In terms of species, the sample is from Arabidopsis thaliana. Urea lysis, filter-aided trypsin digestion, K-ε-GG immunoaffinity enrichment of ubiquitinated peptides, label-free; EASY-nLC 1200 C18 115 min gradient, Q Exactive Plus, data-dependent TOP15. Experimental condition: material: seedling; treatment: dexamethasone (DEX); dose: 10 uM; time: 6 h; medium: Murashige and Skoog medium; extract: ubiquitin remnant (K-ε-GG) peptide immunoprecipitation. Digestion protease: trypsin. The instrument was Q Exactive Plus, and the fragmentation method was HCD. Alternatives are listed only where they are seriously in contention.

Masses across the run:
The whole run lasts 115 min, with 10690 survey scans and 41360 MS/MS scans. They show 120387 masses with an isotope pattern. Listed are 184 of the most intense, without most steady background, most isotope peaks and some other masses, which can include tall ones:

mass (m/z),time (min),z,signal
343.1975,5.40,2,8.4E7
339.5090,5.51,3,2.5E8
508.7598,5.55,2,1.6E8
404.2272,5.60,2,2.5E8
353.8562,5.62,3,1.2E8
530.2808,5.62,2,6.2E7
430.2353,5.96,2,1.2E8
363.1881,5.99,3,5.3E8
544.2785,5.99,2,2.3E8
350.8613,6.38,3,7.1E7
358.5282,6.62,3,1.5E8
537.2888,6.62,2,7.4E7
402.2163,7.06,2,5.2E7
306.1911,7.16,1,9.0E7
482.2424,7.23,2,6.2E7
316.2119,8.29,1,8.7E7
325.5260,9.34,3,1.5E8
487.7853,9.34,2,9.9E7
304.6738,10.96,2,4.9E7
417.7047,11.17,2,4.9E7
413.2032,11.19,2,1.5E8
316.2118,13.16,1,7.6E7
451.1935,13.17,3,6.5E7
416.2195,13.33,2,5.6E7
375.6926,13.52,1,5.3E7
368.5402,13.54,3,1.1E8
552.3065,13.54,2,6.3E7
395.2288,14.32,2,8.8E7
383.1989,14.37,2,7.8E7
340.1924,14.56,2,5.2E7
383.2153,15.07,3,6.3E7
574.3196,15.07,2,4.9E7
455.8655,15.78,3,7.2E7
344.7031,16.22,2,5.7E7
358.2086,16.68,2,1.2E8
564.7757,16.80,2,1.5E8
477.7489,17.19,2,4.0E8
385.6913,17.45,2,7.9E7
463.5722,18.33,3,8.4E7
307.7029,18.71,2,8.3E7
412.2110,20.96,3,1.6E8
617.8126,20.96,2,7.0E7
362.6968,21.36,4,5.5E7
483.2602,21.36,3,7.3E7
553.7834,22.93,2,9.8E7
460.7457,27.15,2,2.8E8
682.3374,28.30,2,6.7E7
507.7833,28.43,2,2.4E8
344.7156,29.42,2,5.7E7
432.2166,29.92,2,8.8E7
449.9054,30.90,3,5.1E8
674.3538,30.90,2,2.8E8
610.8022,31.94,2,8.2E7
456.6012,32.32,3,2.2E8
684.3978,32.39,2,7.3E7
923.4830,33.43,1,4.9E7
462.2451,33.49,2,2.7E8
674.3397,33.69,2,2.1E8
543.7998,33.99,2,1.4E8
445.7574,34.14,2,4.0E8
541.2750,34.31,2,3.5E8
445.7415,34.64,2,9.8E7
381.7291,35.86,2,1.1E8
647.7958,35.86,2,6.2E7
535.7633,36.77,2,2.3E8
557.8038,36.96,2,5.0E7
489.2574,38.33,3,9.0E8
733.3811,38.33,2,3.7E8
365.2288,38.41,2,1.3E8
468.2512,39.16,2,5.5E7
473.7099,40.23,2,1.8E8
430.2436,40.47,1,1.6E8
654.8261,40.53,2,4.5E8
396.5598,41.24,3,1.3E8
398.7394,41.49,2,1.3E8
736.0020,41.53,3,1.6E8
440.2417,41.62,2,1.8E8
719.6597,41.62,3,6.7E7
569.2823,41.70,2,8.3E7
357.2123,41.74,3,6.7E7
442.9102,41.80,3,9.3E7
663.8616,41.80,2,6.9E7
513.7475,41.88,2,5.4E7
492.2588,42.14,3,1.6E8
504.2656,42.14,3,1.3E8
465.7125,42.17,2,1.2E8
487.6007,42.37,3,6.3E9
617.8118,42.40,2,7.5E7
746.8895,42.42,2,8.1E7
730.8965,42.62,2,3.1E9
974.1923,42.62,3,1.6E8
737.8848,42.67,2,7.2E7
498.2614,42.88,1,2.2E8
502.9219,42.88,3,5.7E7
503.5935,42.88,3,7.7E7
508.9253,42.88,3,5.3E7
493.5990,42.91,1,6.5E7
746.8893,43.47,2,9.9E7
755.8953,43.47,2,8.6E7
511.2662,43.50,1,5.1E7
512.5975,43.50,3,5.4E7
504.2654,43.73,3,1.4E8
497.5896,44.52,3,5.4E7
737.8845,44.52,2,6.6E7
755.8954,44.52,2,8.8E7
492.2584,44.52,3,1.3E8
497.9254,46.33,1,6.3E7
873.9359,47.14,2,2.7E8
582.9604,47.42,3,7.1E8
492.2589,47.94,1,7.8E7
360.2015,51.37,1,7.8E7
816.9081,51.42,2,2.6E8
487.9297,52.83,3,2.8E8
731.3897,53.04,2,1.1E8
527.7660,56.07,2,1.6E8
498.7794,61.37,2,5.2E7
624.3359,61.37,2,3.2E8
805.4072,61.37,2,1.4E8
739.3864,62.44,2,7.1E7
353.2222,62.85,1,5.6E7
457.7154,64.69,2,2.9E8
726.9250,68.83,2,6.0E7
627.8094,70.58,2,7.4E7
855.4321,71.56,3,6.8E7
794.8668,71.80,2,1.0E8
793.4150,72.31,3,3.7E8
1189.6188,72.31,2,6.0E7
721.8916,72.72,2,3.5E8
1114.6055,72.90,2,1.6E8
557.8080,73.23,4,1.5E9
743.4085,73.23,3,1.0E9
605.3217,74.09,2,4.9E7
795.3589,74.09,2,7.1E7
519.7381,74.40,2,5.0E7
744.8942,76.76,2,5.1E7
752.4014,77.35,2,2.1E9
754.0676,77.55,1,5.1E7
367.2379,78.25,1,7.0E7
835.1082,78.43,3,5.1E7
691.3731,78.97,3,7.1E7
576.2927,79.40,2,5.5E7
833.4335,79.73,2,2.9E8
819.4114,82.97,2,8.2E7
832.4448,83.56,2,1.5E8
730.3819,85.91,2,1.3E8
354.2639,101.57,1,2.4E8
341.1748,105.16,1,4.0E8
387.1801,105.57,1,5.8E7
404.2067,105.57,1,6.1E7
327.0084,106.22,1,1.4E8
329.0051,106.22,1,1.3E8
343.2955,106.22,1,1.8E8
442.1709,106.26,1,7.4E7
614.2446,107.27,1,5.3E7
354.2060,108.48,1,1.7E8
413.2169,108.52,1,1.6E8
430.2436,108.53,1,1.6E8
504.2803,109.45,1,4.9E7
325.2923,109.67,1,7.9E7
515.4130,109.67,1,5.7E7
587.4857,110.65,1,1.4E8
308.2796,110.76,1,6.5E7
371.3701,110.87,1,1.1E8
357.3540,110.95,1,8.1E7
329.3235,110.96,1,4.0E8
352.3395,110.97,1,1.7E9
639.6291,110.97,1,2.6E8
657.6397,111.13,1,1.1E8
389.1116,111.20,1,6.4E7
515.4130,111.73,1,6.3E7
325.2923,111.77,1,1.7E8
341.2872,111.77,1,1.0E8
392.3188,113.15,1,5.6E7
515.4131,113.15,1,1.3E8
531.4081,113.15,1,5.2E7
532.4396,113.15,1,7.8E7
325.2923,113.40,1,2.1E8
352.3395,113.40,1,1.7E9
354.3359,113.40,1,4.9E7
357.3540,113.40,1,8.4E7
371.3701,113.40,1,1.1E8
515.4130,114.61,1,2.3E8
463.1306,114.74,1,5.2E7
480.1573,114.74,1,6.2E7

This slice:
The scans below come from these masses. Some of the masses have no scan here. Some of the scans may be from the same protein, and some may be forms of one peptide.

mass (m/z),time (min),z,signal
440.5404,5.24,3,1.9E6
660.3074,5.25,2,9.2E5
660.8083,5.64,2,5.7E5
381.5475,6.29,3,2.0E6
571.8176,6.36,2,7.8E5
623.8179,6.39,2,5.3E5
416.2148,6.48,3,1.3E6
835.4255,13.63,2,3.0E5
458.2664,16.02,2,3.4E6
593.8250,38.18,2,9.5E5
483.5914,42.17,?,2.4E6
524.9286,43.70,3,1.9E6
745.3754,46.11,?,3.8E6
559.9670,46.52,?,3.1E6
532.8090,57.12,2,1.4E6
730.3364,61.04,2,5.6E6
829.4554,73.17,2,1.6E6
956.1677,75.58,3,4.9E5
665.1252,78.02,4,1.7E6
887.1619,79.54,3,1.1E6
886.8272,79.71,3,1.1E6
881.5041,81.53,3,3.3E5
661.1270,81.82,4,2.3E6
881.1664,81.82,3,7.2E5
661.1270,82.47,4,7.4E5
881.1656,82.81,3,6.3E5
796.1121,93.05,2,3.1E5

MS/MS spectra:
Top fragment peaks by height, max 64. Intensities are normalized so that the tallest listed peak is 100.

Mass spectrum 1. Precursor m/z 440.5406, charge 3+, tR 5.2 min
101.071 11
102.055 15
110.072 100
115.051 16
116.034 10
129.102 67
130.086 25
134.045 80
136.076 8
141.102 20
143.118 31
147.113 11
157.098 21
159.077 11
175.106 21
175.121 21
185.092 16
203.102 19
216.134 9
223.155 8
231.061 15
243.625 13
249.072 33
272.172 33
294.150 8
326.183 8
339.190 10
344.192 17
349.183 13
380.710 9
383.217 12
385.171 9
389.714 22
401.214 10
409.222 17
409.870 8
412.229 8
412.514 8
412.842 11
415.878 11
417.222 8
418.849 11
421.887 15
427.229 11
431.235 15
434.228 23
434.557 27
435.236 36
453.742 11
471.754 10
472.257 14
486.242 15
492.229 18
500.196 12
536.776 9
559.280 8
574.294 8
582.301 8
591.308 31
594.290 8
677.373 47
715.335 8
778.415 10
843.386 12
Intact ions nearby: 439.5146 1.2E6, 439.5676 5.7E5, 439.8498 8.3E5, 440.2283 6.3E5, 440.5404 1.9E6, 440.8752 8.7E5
Candidate peptides:
#1 K[GG]TGASKPSAEDD (0.98)
Marked peaks: y1+ = 134.045; y2+ = 249.072; b2+ = 344.192; b3+ = 401.214; b5+ = 559.280; b9++ = 471.754; y1-H2O+ = 116.034; y2-H2O+ = 231.061; b2-H2O+ = 326.183; b8-H2O++ = 427.229; imm E = 102.055

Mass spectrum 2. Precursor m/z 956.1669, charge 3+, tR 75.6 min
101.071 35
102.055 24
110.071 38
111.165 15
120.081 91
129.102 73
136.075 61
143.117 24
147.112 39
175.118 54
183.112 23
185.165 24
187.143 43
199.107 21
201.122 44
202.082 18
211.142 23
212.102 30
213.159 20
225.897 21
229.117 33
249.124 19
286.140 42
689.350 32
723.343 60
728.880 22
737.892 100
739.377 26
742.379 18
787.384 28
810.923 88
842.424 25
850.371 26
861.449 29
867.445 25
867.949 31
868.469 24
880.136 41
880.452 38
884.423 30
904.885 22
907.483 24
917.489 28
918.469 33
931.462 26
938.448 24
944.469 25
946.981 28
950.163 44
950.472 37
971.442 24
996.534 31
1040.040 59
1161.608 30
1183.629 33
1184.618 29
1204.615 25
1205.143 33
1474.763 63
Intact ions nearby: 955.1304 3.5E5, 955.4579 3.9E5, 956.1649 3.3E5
Candidate peptides:
#1 DIGATSK[GG]SSAVFIPHGPGAVSDVAAQIR at M+1 (0.90)
Marked peaks: y1+ = 175.118; y12+ = 1183.629; y14++ = 689.350; y15+ = 1474.763; y15++ = 737.892; y17++ = 867.949; y18++ = 917.489; y20++ = 996.534; y21++ = 1040.040; y23++ = 1204.615; b2+ = 229.117; b3+ = 286.140; b7+ = 787.384; y8-NH3+ = 842.424; y15-H2O++ = 728.880; a2+ = 201.122; prec-NH3+++ = 950.163; internal-GPG = 212.102; imm Q = 101.071; imm H = 110.071; imm F = 120.081

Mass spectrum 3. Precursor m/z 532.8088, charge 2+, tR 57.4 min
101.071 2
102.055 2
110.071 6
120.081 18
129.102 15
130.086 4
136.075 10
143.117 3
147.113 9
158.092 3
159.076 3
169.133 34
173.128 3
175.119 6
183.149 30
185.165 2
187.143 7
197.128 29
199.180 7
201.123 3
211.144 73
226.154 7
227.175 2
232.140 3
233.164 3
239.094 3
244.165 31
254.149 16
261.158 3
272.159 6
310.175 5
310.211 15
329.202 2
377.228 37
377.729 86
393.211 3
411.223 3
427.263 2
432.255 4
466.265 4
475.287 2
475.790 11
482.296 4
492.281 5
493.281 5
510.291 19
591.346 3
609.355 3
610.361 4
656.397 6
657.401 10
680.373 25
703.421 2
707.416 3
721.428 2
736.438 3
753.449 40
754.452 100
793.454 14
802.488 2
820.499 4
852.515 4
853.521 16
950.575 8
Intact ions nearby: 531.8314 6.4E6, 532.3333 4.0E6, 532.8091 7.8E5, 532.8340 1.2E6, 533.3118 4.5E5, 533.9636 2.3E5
Candidate peptides:
#1 GTIIFTTVGR (0.99)
Marked peaks: y1+ = 175.119; y2+ = 232.140; y4+ = 432.255; y6+ = 680.373; y7+ = 793.454; b2+ = 159.076; b3+ = 272.159; y1-NH3+ = 158.092; b3-H2O+ = 254.149; a3+ = 244.165; imm F = 120.081

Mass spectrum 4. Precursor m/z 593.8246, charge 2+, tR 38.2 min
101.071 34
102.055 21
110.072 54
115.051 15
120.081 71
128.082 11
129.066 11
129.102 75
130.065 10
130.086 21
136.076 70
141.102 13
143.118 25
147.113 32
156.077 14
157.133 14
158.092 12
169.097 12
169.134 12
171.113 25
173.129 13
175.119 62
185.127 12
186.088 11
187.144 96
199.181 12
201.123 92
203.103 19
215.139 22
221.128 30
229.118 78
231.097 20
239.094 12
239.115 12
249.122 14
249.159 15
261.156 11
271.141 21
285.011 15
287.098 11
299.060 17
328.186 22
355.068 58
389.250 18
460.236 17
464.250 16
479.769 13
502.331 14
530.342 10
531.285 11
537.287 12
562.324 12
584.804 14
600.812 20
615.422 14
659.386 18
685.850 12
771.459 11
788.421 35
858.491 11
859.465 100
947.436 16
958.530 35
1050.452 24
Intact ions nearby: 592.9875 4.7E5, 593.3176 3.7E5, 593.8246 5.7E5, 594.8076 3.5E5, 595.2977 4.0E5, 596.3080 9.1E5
Candidate peptides:
#1 DIVAEELK[GG]R (0.90)
Marked peaks: y1+ = 175.119; y3+ = 530.342; y4+ = 659.386; y5+ = 788.421; y6+ = 859.465; y7+ = 958.530; y7++ = 479.769; b2+ = 229.118; b3+ = 328.186; y1-NH3+ = 158.092; a2+ = 201.123; imm E = 102.055

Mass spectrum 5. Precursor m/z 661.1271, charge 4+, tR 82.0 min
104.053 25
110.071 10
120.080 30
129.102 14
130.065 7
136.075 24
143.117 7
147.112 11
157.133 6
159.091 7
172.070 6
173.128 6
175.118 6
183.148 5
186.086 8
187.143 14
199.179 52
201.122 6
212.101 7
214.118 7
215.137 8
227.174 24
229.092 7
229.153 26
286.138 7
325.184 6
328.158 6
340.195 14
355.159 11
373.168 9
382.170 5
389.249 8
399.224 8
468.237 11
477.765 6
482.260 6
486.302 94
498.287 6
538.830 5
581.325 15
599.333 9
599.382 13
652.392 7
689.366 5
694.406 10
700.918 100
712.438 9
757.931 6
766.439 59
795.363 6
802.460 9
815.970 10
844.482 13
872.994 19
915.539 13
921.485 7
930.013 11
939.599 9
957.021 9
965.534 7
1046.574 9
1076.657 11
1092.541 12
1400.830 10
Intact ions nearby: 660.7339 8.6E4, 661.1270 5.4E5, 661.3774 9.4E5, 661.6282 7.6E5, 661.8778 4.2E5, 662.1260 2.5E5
Candidate peptides:
#1 LLGDVTIANGGVMPNIHNLLLPK[GG]K (0.99)
Marked peaks: y1+ = 147.112; y2+ = 389.249; y3+ = 486.302; y4+ = 599.382; y7+ = 939.599; y8+ = 1076.657; y8++ = 538.830; y10++ = 652.392; y11+ = 1400.830; y11++ = 700.918; y12++ = 766.439; y13++ = 815.970; y14++ = 844.482; y15++ = 872.994; y16++ = 930.013; y17++ = 965.534; b2+ = 227.174; b4+ = 399.224; b5+ = 498.287; b6+ = 599.333; y1-H2O+ = 129.102; y12-NH3++ = 757.931; y17-NH3++ = 957.021; b6-H2O+ = 581.325; b7-H2O+ = 694.406; a2+ = 199.179; internal-NG = 172.070; internal-VT-CO = 173.128; internal-AN = 186.086; internal-TI-CO = 187.143; internal-VT = 201.122; internal-PN = 212.101; internal-GGV = 214.118; internal-TI = 215.137; internal-NGG = 229.092; internal-LGD = 286.138; internal-PNI = 325.184; internal-NGGV = 328.158; internal-PK[GG] = 340.195; internal-GDVT = 373.168; internal-PNIHNL = 689.366; imm M = 104.053; imm H = 110.071

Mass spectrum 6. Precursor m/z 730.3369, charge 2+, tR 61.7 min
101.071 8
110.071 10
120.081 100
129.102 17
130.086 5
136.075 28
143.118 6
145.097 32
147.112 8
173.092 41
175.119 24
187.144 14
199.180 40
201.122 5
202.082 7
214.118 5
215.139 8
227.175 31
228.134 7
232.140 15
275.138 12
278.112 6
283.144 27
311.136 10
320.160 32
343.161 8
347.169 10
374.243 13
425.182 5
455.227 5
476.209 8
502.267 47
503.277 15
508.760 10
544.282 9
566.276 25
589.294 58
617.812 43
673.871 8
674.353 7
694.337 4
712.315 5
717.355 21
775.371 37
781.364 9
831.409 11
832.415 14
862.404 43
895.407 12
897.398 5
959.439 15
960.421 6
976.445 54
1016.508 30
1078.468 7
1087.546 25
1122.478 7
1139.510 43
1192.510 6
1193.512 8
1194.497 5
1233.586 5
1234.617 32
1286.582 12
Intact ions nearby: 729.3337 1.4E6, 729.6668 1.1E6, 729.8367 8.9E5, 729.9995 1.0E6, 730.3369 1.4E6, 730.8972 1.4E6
Candidate peptides:
#1 TAFYNSWSPTER at M+1 (0.99)
Marked peaks: y1+ = 175.119; y4+ = 502.267; y5+ = 589.294; y6+ = 775.371; y7+ = 862.404; y8+ = 976.445; y9+ = 1139.510; y10+ = 1286.582; b2+ = 173.092; b3+ = 320.160; y9-NH3+ = 1122.478; a2+ = 145.097; internal-NS = 202.082; internal-YN = 278.112; internal-FY-CO = 283.144; internal-FY = 311.136; internal-FYN = 425.182; imm F = 120.081; imm Y = 136.075

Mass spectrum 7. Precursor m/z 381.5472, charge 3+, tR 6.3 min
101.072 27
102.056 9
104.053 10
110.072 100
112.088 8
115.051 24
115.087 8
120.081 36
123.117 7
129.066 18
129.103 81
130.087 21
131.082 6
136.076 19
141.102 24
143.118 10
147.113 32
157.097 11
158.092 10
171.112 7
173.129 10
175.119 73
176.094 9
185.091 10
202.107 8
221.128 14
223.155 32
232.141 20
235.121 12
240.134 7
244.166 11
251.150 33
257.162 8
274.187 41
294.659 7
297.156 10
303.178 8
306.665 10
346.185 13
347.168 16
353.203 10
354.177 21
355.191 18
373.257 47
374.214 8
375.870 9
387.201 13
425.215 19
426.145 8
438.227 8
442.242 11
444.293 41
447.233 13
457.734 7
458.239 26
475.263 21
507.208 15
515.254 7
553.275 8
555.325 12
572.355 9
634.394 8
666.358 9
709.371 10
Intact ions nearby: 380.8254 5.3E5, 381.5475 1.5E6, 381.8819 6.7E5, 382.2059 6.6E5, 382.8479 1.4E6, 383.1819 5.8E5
Candidate peptides:
#1 EK[GG]AQQAVVR (0.99)
Marked peaks: y1+ = 175.119; y2+ = 274.187; y3+ = 373.257; y4+ = 444.293; y5+ = 572.355; y1-NH3+ = 158.092; y2-NH3+ = 257.162; y5-NH3+ = 555.325; b2-H2O+ = 354.177; b3-H2O+ = 425.215; b4-H2O+ = 553.275; a1+ = 102.056; prec-NH3+++ = 375.870; internal-K[GG]AQ = 442.242; imm Q = 101.072; imm R-NH3 = 112.088

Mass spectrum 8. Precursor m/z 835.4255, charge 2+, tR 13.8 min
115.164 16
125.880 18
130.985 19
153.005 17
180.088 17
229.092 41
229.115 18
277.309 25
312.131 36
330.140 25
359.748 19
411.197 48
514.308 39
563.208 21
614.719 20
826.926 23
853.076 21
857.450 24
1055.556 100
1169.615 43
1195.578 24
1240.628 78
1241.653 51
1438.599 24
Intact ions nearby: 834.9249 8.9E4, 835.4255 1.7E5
Candidate peptides: no confident match

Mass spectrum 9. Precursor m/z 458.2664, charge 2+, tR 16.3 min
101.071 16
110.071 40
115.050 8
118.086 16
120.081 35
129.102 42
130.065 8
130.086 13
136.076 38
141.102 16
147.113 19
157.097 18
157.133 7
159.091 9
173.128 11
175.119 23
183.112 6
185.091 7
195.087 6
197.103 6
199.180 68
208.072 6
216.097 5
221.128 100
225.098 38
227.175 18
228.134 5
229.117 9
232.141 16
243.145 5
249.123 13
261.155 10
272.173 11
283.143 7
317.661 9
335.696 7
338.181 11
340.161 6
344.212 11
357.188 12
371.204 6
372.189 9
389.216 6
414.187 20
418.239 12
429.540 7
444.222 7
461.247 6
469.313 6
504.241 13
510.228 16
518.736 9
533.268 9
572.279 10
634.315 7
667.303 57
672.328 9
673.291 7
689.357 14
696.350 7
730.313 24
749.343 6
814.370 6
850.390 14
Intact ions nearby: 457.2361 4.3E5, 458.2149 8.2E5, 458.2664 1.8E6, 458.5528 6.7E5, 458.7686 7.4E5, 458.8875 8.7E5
Candidate peptides:
#1 LIK[GG]NSQV (0.25)
#2 LLK[GG]NSQV (0.25)
The sequence fits with Ile and with Leu.
Marked peaks for the first candidate: y1+ = 118.086; y5+ = 689.357; b2+ = 227.175; b3+ = 469.313; b5++ = 335.696; y2-H2O+ = 228.134; y2-NH3+ = 229.117; y5-NH3+ = 672.328; a2+ = 199.180; imm Q = 101.071

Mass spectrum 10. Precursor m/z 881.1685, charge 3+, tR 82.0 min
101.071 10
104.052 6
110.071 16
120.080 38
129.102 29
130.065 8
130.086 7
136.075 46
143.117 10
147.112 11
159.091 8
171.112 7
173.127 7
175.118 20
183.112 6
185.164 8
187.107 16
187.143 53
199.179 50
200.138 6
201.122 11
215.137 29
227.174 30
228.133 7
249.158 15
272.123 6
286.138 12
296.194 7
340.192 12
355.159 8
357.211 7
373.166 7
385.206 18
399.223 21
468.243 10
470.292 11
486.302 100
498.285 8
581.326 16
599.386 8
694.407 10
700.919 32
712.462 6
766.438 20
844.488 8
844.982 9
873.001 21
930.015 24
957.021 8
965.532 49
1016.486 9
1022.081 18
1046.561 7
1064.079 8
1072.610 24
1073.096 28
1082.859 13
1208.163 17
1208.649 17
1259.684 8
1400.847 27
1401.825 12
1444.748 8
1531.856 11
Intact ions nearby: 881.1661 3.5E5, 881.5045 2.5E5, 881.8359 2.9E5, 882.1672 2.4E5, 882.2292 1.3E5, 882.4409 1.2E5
The same neutral mass as scan 5, in a different charge state and at about the same time. Recurring here: scan 5's y3+, y4+, y11+, y11++, y12++, y14++, y15++ and y16++.
Candidate peptides:
#1 LLGDVTIANGGVMPNIHNLLLPK[GG]K (0.98)
Marked peaks: y1+ = 147.112; y3+ = 486.302; y4+ = 599.386; y5+ = 712.462; y11+ = 1400.847; y11++ = 700.919; y12+ = 1531.856; y12++ = 766.438; y14++ = 844.488; y15++ = 873.001; y16++ = 930.015; y18++ = 1022.081; y19++ = 1072.610; y22++ = 1208.163; b2+ = 227.174; b4+ = 399.223; b5+ = 498.285; b19++ = 965.532; y1-H2O+ = 129.102; y1-NH3+ = 130.086; y17-NH3++ = 957.021; y19-NH3++ = 1064.079; b6-H2O+ = 581.326; b7-H2O+ = 694.407; a2+ = 199.179; a5+ = 470.292; internal-LG-CO = 143.117; internal-LG = 171.112; internal-VT-CO = 173.127; internal-VT-H2O = 183.112; internal-TI-CO = 187.143; internal-NI-CO = 200.138; internal-VT = 201.122; internal-TI = 215.137; internal-NI = 228.133; internal-GDV = 272.123; internal-LGD = 286.138; internal-LGDV = 385.206; imm M = 104.052; imm H = 110.071; y14++ isotope = 844.982

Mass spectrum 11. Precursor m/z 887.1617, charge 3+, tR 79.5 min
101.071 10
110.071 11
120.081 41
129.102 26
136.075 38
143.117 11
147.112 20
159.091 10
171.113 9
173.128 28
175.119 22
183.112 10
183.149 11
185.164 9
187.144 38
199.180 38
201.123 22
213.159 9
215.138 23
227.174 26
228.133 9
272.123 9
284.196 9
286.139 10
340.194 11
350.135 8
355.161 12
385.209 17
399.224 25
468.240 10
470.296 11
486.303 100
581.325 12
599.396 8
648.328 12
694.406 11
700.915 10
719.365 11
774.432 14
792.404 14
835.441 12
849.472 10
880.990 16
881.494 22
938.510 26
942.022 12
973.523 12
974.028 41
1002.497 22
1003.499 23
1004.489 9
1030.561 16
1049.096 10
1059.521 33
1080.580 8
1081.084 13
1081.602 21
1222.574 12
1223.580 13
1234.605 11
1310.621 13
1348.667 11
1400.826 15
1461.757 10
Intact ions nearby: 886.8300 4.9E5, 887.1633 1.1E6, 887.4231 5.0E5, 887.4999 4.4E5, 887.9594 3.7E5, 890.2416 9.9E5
Candidate peptides:
#1 LLGDVTIAN[Deamidated]GGVM[Oxidation]PNIHNLLLPK[GG]K at M+1 (0.90)
Marked peaks: y1+ = 147.112; y3+ = 486.303; y4+ = 599.396; y7++ = 470.296; y11+ = 1400.826; y11++ = 700.915; y12++ = 774.432; y15++ = 880.990; y16++ = 938.510; y17++ = 974.028; y19++ = 1081.084; b2+ = 227.174; b3+ = 284.196; b4+ = 399.224; b20++ = 1030.561; y1-H2O+ = 129.102; y17-CH4SO++ = 942.022; y19-CH4SO++ = 1049.096; b6-H2O+ = 581.325; b7-H2O+ = 694.406; a2+ = 199.180; internal-GDV = 272.123; internal-LGD = 286.139; internal-LGDV = 385.209; imm H = 110.071; y15++ isotope = 881.494

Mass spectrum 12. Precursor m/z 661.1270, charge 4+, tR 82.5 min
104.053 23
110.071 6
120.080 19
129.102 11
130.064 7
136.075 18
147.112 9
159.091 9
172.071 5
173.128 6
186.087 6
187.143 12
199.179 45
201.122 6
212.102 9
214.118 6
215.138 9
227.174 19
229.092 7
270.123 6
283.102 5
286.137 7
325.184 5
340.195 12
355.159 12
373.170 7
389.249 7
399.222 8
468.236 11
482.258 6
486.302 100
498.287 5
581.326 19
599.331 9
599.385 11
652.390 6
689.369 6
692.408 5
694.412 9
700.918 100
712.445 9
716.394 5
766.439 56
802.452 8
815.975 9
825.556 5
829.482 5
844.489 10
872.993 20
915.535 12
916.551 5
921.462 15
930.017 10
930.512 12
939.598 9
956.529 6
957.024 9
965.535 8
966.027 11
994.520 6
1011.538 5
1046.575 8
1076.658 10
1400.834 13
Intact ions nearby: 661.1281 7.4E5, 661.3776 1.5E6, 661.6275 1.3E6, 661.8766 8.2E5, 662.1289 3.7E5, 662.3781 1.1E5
The same precursor as scan 5. Recurring here: that scan's y11+, y11++, y12++, y13++, y14++, y15++, y16++ and y17++.
Candidate peptides:
#1 LLGDVTIANGGVMPNIHNLLLPK[GG]K (0.99)
Marked peaks: y1+ = 147.112; y2+ = 389.249; y3+ = 486.302; y4+ = 599.385; y6+ = 825.556; y7+ = 939.598; y8+ = 1076.658; y10++ = 652.390; y11+ = 1400.834; y11++ = 700.918; y12++ = 766.439; y13++ = 815.975; y14++ = 844.489; y15++ = 872.993; y16++ = 930.017; y17++ = 965.535; b2+ = 227.174; b4+ = 399.222; b5+ = 498.287; b6+ = 599.331; b11+ = 1011.538; y1-H2O+ = 129.102; y11-NH3++ = 692.408; y17-NH3++ = 957.024; b6-H2O+ = 581.326; b7-H2O+ = 694.412; b11-NH3+ = 994.520; a2+ = 199.179; internal-NG = 172.071; internal-VT-CO = 173.128; internal-AN = 186.087; internal-TI-CO = 187.143; internal-VT = 201.122; internal-PN = 212.102; internal-GGV = 214.118; internal-TI = 215.138; internal-NGG = 229.092; internal-LGD = 286.137; internal-PNI = 325.184; internal-PK[GG] = 340.195; internal-GDVT = 373.170; internal-PNIHNL = 689.369; imm M = 104.053; imm H = 110.071; y16++ isotope = 930.512

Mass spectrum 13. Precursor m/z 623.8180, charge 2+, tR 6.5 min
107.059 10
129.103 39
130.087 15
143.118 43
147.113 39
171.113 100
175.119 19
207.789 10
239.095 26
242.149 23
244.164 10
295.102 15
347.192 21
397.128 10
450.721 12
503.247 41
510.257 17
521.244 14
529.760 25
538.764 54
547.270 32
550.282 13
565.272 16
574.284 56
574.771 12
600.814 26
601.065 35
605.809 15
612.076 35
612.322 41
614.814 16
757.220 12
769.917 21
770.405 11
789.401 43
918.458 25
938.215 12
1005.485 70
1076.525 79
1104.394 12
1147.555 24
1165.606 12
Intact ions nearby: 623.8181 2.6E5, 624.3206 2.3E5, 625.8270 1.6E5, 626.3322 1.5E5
Candidate peptides:
#1 VAASEK[GG]AEAEK (0.99)
Marked peaks: y1+ = 147.113; y3+ = 347.192; y5+ = 547.270; y6+ = 789.401; y7+ = 918.458; y8+ = 1005.485; y8++ = 503.247; y9+ = 1076.525; y9++ = 538.764; y10+ = 1147.555; y10++ = 574.284; b2+ = 171.113; b3+ = 242.149; b8++ = 450.721; y1-H2O+ = 129.103; y1-NH3+ = 130.087; y9-H2O++ = 529.760; y10-H2O++ = 565.272; a2+ = 143.118; prec-H2O++ = 614.814

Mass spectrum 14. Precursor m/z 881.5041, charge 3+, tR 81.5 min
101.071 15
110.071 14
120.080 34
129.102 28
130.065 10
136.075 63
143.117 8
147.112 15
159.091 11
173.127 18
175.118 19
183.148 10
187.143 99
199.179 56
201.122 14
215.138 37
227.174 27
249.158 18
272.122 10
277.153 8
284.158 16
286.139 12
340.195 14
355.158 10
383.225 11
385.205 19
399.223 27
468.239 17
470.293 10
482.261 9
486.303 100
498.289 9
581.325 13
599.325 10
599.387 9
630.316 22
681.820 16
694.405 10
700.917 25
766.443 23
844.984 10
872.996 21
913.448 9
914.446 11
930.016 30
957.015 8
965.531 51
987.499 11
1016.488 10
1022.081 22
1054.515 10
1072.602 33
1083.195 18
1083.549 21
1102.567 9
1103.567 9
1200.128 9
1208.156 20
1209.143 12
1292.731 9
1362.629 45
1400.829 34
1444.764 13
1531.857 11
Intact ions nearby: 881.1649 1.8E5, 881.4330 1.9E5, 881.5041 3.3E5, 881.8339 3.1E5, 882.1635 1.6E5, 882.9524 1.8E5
Candidate peptides:
#1 LLGDVTIANGGVMPNIHNLLLPK[GG]K at M+1 (0.95)
Marked peaks: y1+ = 147.112; y3+ = 486.303; y4+ = 599.387; y11+ = 1400.829; y11++ = 700.917; y12+ = 1531.857; y12++ = 766.443; y15++ = 872.996; y16++ = 930.016; y18++ = 1022.081; y19++ = 1072.602; y22++ = 1208.156; b2+ = 227.174; b4+ = 399.223; b5+ = 498.289; y1-H2O+ = 129.102; b6-H2O+ = 581.325; b7-H2O+ = 694.405; a2+ = 199.179; a5+ = 470.293; internal-VT-CO = 173.127; internal-TI-CO = 187.143; internal-VT = 201.122; internal-TI = 215.138; internal-GDV = 272.122; internal-LGD = 286.139; internal-PK[GG] = 340.195; internal-LGDV = 385.205; imm H = 110.071

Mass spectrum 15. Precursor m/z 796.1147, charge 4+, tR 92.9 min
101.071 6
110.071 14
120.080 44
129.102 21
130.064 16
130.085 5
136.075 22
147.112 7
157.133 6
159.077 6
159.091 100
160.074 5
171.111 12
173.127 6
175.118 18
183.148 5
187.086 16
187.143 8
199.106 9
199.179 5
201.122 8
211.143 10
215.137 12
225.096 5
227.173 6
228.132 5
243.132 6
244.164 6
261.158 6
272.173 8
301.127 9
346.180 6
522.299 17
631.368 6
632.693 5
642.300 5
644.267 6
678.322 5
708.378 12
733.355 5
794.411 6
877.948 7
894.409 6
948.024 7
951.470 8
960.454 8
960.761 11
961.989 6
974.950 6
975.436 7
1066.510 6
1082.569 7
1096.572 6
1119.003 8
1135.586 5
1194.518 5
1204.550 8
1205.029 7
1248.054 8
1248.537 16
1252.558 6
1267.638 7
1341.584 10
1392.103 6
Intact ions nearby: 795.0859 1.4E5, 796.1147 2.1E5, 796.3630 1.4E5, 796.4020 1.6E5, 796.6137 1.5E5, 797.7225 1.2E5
Candidate peptides:
#1 GGWPTWSGDSTVFFHHQ[Deamidated]ADDGWWSIFR at M+1 (0.60)
#2 GGWPTWSGDSTVFFHHQADDGWWSIFR at M+2 (0.25)
The extra dalton could be deamidation or an isotope peak.
Marked peaks for the first candidate: y1+ = 175.118; y4+ = 522.299; y5+ = 708.378; y7+ = 951.470; y8+ = 1066.510; y10+ = 1252.558; y15++ = 975.436; y18++ = 1119.003; y20++ = 1205.029; y21++ = 1248.537; y22++ = 1341.584; y23++ = 1392.103; y24+++ = 960.761; b3+ = 301.127; y5-NH3++ = 346.180; internal-PT-CO = 171.111; internal-TV-CO = 173.127; internal-PT = 199.106; internal-TV = 201.122; internal-IF = 261.158; internal-PTWSGD = 644.267; imm H = 110.071; imm F = 120.080; imm W = 159.091

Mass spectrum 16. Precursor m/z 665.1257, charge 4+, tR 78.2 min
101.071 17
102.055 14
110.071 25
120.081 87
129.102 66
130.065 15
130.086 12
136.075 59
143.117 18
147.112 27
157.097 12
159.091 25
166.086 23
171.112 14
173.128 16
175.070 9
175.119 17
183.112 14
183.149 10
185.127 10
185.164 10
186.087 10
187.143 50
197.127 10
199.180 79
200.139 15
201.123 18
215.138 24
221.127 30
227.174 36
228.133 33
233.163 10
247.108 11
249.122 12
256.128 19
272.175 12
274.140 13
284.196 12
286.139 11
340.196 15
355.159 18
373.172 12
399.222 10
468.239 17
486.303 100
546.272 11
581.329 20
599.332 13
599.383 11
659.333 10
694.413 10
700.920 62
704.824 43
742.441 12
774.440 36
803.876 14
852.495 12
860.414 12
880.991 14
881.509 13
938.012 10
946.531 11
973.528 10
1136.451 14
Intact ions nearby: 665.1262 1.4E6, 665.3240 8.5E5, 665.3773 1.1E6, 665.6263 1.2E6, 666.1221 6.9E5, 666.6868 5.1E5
Compared with scan 10, this peptide measures about 15.99 Da heavier. Shared peaks include that scan's b2+, b4+, y1+, y3+, y4+ and y11++. Moved by the same mass, divided by the ion's charge: scan 10's y12++ to 774.440, y15++ to 880.991, y16++ to 938.012.
Candidate peptides:
#1 LLGDVTIANGGVM[Oxidation]PNIHNLLLPK[GG]K (0.99)
Marked peaks: y1+ = 147.112; y3+ = 486.303; y4+ = 599.383; y11++ = 700.920; y12++ = 774.440; y15++ = 880.991; y16++ = 938.012; b2+ = 227.174; b3+ = 284.196; b4+ = 399.222; b6+ = 599.332; y1-H2O+ = 129.102; y1-NH3+ = 130.086; y12-CH4SO++ = 742.441; b6-H2O+ = 581.329; b7-H2O+ = 694.413; a2+ = 199.180; internal-LGD = 286.139; internal-GDVT = 373.172; imm H = 110.071

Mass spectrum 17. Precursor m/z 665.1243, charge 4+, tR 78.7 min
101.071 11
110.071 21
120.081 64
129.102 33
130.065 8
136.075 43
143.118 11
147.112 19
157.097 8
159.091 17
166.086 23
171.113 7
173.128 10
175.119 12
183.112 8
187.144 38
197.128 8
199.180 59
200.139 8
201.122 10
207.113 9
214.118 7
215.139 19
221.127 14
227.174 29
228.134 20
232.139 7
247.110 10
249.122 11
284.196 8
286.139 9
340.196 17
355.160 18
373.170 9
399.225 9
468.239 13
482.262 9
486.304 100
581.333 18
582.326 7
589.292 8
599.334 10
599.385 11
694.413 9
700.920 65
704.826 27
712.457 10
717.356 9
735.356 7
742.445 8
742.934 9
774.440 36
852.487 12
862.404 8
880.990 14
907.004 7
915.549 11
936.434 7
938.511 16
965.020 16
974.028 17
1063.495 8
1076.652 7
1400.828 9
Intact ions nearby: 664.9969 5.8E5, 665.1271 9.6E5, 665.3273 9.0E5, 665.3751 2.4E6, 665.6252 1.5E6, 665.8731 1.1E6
The same precursor as scan 16. The peaks in common include scan 16's b4+, b6+, y1+, y3+, y4+, y11++, y12++ and y15++.
Candidate peptides:
#1 LLGDVTIANGGVM[Oxidation]PNIHNLLLPK[GG]K (0.99)
Marked peaks: y1+ = 147.112; y3+ = 486.304; y4+ = 599.385; y5+ = 712.457; y8+ = 1076.652; y11+ = 1400.828; y11++ = 700.920; y12++ = 774.440; y14++ = 852.487; y15++ = 880.990; b2+ = 227.174; b3+ = 284.196; b4+ = 399.225; b6+ = 599.334; y1-H2O+ = 129.102; y17-NH3++ = 965.020; b6-H2O+ = 581.333; b7-H2O+ = 694.413; a2+ = 199.180; internal-LG-CO = 143.118; internal-GV = 157.097; internal-LG = 171.113; internal-VT-CO = 173.128; internal-VT-H2O = 183.112; internal-TI-CO = 187.144; internal-TI-H2O = 197.128; internal-NI-CO = 200.139; internal-VT = 201.122; internal-GGV = 214.118; internal-TI = 215.139; internal-NI = 228.134; internal-VM[Oxidation] = 247.110; internal-LGD = 286.139; internal-PK[GG] = 340.196; internal-GDVT = 373.170; imm H = 110.071

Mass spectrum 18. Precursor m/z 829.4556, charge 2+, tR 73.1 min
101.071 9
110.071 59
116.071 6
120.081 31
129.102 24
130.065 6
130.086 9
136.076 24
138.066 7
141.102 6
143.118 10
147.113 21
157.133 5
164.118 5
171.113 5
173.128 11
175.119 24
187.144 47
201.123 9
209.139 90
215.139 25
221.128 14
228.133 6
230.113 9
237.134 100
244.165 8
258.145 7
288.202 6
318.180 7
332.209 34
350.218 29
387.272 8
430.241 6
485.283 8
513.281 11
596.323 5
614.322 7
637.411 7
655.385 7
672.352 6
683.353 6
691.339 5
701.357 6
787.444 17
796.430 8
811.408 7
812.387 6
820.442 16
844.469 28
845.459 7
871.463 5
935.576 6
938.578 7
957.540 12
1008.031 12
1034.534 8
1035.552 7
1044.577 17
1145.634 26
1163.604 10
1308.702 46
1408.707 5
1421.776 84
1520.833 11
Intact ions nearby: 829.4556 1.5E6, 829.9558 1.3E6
Candidate peptides:
#1 HVIYTSLGPIFSPAR (0.99)
Marked peaks: y1+ = 175.119; y4+ = 430.241; y7+ = 787.444; y8+ = 844.469; y9+ = 957.540; y10+ = 1044.577; y11+ = 1145.634; y12+ = 1308.702; y13+ = 1421.776; y14+ = 1520.833; b2+ = 237.134; b3+ = 350.218; b4+ = 513.281; b5+ = 614.322; b6+ = 701.357; b8+ = 871.463; b3-H2O+ = 332.209; b5-H2O+ = 596.323; b6-H2O+ = 683.353; b7-H2O+ = 796.430; a2+ = 209.139; a4+ = 485.283; prec-H2O++ = 820.442; internal-LG-CO = 143.118; internal-LG = 171.113; internal-SL-CO = 173.128; internal-SL = 201.123; internal-SLG = 258.145; imm H = 110.071; imm F = 120.081; imm Y = 136.076

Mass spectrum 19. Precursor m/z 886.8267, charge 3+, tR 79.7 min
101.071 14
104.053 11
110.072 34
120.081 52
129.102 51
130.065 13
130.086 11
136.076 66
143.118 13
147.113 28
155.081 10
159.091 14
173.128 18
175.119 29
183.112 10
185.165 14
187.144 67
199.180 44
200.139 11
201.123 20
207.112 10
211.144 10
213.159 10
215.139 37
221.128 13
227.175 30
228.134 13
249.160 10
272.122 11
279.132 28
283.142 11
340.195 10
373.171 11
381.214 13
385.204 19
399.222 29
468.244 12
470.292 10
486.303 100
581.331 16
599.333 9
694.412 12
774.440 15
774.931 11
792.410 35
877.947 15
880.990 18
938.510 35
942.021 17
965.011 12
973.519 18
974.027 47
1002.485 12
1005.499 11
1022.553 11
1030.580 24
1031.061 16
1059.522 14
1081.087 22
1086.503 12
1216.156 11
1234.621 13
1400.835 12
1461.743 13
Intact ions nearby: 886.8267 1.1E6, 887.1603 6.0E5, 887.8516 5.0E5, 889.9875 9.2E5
Compared with scan 16, the neutral mass is about 0.98 Da heavier. Recurring here: scan 16's b2+, b4+, b6+, y1+, y3+, y12++ and y15++. Moved by the same mass, divided by the ion's charge: scan 16's y16++ to 938.510.
Candidate peptides:
#1 LLGDVTIAN[Deamidated]GGVM[Oxidation]PNIHNLLLPK[GG]K (0.90)
Marked peaks: y1+ = 147.113; y3+ = 486.303; y11+ = 1400.835; y12++ = 774.440; y15++ = 880.990; y16++ = 938.510; y17++ = 974.027; y18++ = 1030.580; y19++ = 1081.087; b2+ = 227.175; b4+ = 399.222; b6+ = 599.333; y1-H2O+ = 129.102; y1-NH3+ = 130.086; b4-H2O+ = 381.214; b6-H2O+ = 581.331; b7-H2O+ = 694.412; a2+ = 199.180; internal-GDV = 272.122; internal-GDVT = 373.171; imm M = 104.053; imm H = 110.072

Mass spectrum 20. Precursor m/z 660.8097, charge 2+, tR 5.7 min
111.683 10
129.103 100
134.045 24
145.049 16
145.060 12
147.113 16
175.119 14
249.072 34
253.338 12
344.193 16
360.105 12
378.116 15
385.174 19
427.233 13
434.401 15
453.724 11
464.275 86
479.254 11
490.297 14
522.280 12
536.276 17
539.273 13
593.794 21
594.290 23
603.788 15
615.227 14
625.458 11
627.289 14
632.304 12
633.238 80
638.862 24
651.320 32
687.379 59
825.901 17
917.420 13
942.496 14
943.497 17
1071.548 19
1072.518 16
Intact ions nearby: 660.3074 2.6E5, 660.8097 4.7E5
Candidate peptides:
#1 KTGASK[GG]PSAEDD at M+1 (0.75)
Marked peaks: y1+ = 134.045; y2+ = 249.072; y3+ = 378.116; y6+ = 633.238; b6+ = 687.379; b6++ = 344.193; b9+ = 942.496; b10+ = 1071.548; b10++ = 536.276; b11++ = 593.794; y3-H2O+ = 360.105; y6-H2O+ = 615.227; b5-H2O+ = 427.233; internal-PSAE = 385.174; b11++ isotope = 594.290; b9+ isotope = 943.497

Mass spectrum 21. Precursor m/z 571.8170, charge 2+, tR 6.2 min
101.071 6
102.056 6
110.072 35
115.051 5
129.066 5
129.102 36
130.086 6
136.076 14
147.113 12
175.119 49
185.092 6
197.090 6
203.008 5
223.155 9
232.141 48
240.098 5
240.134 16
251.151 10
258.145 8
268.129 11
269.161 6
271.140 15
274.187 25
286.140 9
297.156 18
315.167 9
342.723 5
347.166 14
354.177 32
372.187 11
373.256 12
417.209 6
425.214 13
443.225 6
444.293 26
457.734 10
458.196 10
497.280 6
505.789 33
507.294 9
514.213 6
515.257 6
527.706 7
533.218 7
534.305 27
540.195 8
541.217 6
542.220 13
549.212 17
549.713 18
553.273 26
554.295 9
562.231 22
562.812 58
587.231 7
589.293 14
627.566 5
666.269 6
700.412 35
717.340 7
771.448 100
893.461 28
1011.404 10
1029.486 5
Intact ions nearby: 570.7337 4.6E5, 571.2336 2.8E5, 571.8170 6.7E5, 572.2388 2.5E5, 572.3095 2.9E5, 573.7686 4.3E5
The same neutral mass as scan 7, at another charge and at about the same time. Shared peaks include that scan's y1+, y2+, y3+ and y4+.
Candidate peptides:
#1 EK[GG]AQQAVVR (0.99)
Marked peaks: y1+ = 175.119; y2+ = 274.187; y3+ = 373.256; y4+ = 444.293; y6+ = 700.412; y7+ = 771.448; y8++ = 507.294; b2+ = 372.187; b3+ = 443.225; b4++ = 286.140; b2-H2O+ = 354.177; b3-H2O+ = 425.214; b4-H2O+ = 553.273; a1+ = 102.056; prec-H2O++ = 562.812; imm Q = 101.071

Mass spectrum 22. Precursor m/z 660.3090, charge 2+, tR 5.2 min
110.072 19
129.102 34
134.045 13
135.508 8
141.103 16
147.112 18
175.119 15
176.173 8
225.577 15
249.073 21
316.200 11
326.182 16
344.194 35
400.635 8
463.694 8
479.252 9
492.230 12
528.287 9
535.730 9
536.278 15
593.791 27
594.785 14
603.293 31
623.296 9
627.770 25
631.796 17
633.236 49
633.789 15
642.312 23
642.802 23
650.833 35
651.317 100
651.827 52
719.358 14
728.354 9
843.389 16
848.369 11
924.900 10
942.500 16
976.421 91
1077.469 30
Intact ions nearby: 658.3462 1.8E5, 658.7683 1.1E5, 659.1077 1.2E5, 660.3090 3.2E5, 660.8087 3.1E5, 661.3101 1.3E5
The same neutral mass as scan 1, in a different charge state and at about the same time. Shared peaks include scan 1's b2+, y1+ and y2+.
Candidate peptides:
#1 K[GG]TGASKPSAEDD (0.99)
Marked peaks: y1+ = 134.045; y2+ = 249.073; y6+ = 633.236; y8+ = 848.369; y10+ = 976.421; y11+ = 1077.469; b2+ = 344.194; b9+ = 942.500; b10++ = 536.278; b11++ = 593.791; b2-H2O+ = 326.182; a2+ = 316.200

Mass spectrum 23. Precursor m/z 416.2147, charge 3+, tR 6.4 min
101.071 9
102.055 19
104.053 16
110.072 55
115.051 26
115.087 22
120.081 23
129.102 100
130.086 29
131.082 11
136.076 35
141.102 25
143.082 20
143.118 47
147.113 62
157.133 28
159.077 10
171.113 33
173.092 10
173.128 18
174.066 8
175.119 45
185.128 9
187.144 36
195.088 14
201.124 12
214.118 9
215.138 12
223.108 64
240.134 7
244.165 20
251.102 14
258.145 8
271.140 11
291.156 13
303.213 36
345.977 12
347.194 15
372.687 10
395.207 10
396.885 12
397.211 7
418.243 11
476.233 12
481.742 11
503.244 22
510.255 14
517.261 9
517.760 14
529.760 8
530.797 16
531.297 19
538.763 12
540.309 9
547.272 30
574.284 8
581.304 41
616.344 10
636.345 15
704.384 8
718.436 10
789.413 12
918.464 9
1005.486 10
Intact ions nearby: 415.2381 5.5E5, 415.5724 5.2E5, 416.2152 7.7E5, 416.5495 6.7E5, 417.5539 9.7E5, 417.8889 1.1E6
The same neutral mass as scan 13, in a different charge state and at about the same time. Shared peaks include scan 13's y3+, y5+, y6+, y7+, y8+, y8++, y9++ and y10++.
Candidate peptides:
#1 VAASEK[GG]AEAEK (0.99)
Marked peaks: y1+ = 147.113; y3+ = 347.194; y4+ = 476.233; y5+ = 547.272; y6+ = 789.413; y6++ = 395.207; y7+ = 918.464; y8+ = 1005.486; y8++ = 503.244; y9++ = 538.763; y10++ = 574.284; b2+ = 171.113; y1-H2O+ = 129.102; y1-NH3+ = 130.086; y2-H2O+ = 258.145; y9-H2O++ = 529.760; a2+ = 143.118; imm E = 102.055

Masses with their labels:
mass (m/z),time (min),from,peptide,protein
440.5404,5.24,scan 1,K[GG]TGASKPSAEDD,At1g51060
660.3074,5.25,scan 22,K[GG]TGASKPSAEDD,At1g51060
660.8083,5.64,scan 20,KTGASK[GG]PSAEDD at M+1 (uncertain),"At1g51060, if the peptide is right"
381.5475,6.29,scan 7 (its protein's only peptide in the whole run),EK[GG]AQQAVVR,At1g66530 (or a close relative) (rests on one peptide)
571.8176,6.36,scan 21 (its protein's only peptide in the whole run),EK[GG]AQQAVVR,At1g66530 (or a close relative) (rests on one peptide)
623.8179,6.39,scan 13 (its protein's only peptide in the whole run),VAASEK[GG]AEAEK,HIR3 (rests on one peptide)
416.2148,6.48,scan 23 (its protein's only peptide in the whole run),VAASEK[GG]AEAEK,HIR3 (rests on one peptide)
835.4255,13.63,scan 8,unknown,-
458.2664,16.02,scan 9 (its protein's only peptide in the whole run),LIK[GG]NSQV (only a guess),"BCHA2, if the peptide is right (rests on one peptide)"
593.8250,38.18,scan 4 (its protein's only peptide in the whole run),DIVAEELK[GG]R,MIRO1 (rests on one peptide)
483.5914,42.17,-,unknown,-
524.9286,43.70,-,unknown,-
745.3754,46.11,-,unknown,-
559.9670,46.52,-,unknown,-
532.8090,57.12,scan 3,GTIIFTTVGR,hypothetical protein (A0A7G2F0P1)
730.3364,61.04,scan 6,TAFYNSWSPTER at M+1,hypothetical protein (A0A7G2F0P1)
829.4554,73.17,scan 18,HVIYTSLGPIFSPAR,hypothetical protein (A0A7G2F0P1)
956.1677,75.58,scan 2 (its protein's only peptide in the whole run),DIGATSK[GG]SSAVFIPHGPGAVSDVAAQIR at M+1,HIR3 (rests on one peptide)
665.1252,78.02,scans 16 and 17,LLGDVTIANGGVM[Oxidation]PNIHNLLLPK[GG]K,At1g51060 (or a close relative)
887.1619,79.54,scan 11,LLGDVTIAN[Deamidated]GGVM[Oxidation]PNIHNLLLPK[GG]K at M+1,At1g51060 (or a close relative)
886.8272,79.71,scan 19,LLGDVTIAN[Deamidated]GGVM[Oxidation]PNIHNLLLPK[GG]K,At1g51060 (or a close relative)
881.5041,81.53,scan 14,LLGDVTIANGGVMPNIHNLLLPK[GG]K at M+1,At1g51060 (or a close relative)
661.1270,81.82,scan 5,LLGDVTIANGGVMPNIHNLLLPK[GG]K,At1g51060 (or a close relative)
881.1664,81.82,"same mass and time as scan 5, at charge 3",LLGDVTIANGGVMPNIHNLLLPK[GG]K,At1g51060 (or a close relative)
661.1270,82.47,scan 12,LLGDVTIANGGVMPNIHNLLLPK[GG]K,At1g51060 (or a close relative)
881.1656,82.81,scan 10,LLGDVTIANGGVMPNIHNLLLPK[GG]K,At1g51060 (or a close relative)
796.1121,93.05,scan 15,GGWPTWSGDSTVFFHHQ[Deamidated]ADDGWWSIFR at M+1 (uncertain),hypothetical protein (A0A7G2F0P1)

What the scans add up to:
- Scans 1, 5, 10, 11, 12, 14, 16, 17, 19 and 22: 2 peptides of Probable histone H2A.1 (At1g51060, Q9C681). These scans cover residues 98-132 of its 132 residues. 1 of the peptides could also come from a close relative. Scan 20 may belong here too.
- Scans 2, 13 and 23: 2 peptides of Hypersensitive-induced response protein 3 (HIR3, Q9SRH6). These scans cover residues 172-182 and 248-275 of its 285 residues.
- Scans 3, 6, 15 and 18: 4 peptides of hypothetical protein (AT9943_LOCUS14584, A0A7G2F0P1). These scans cover residues 6-15, 192-218 and 384-410 of its 1947 residues.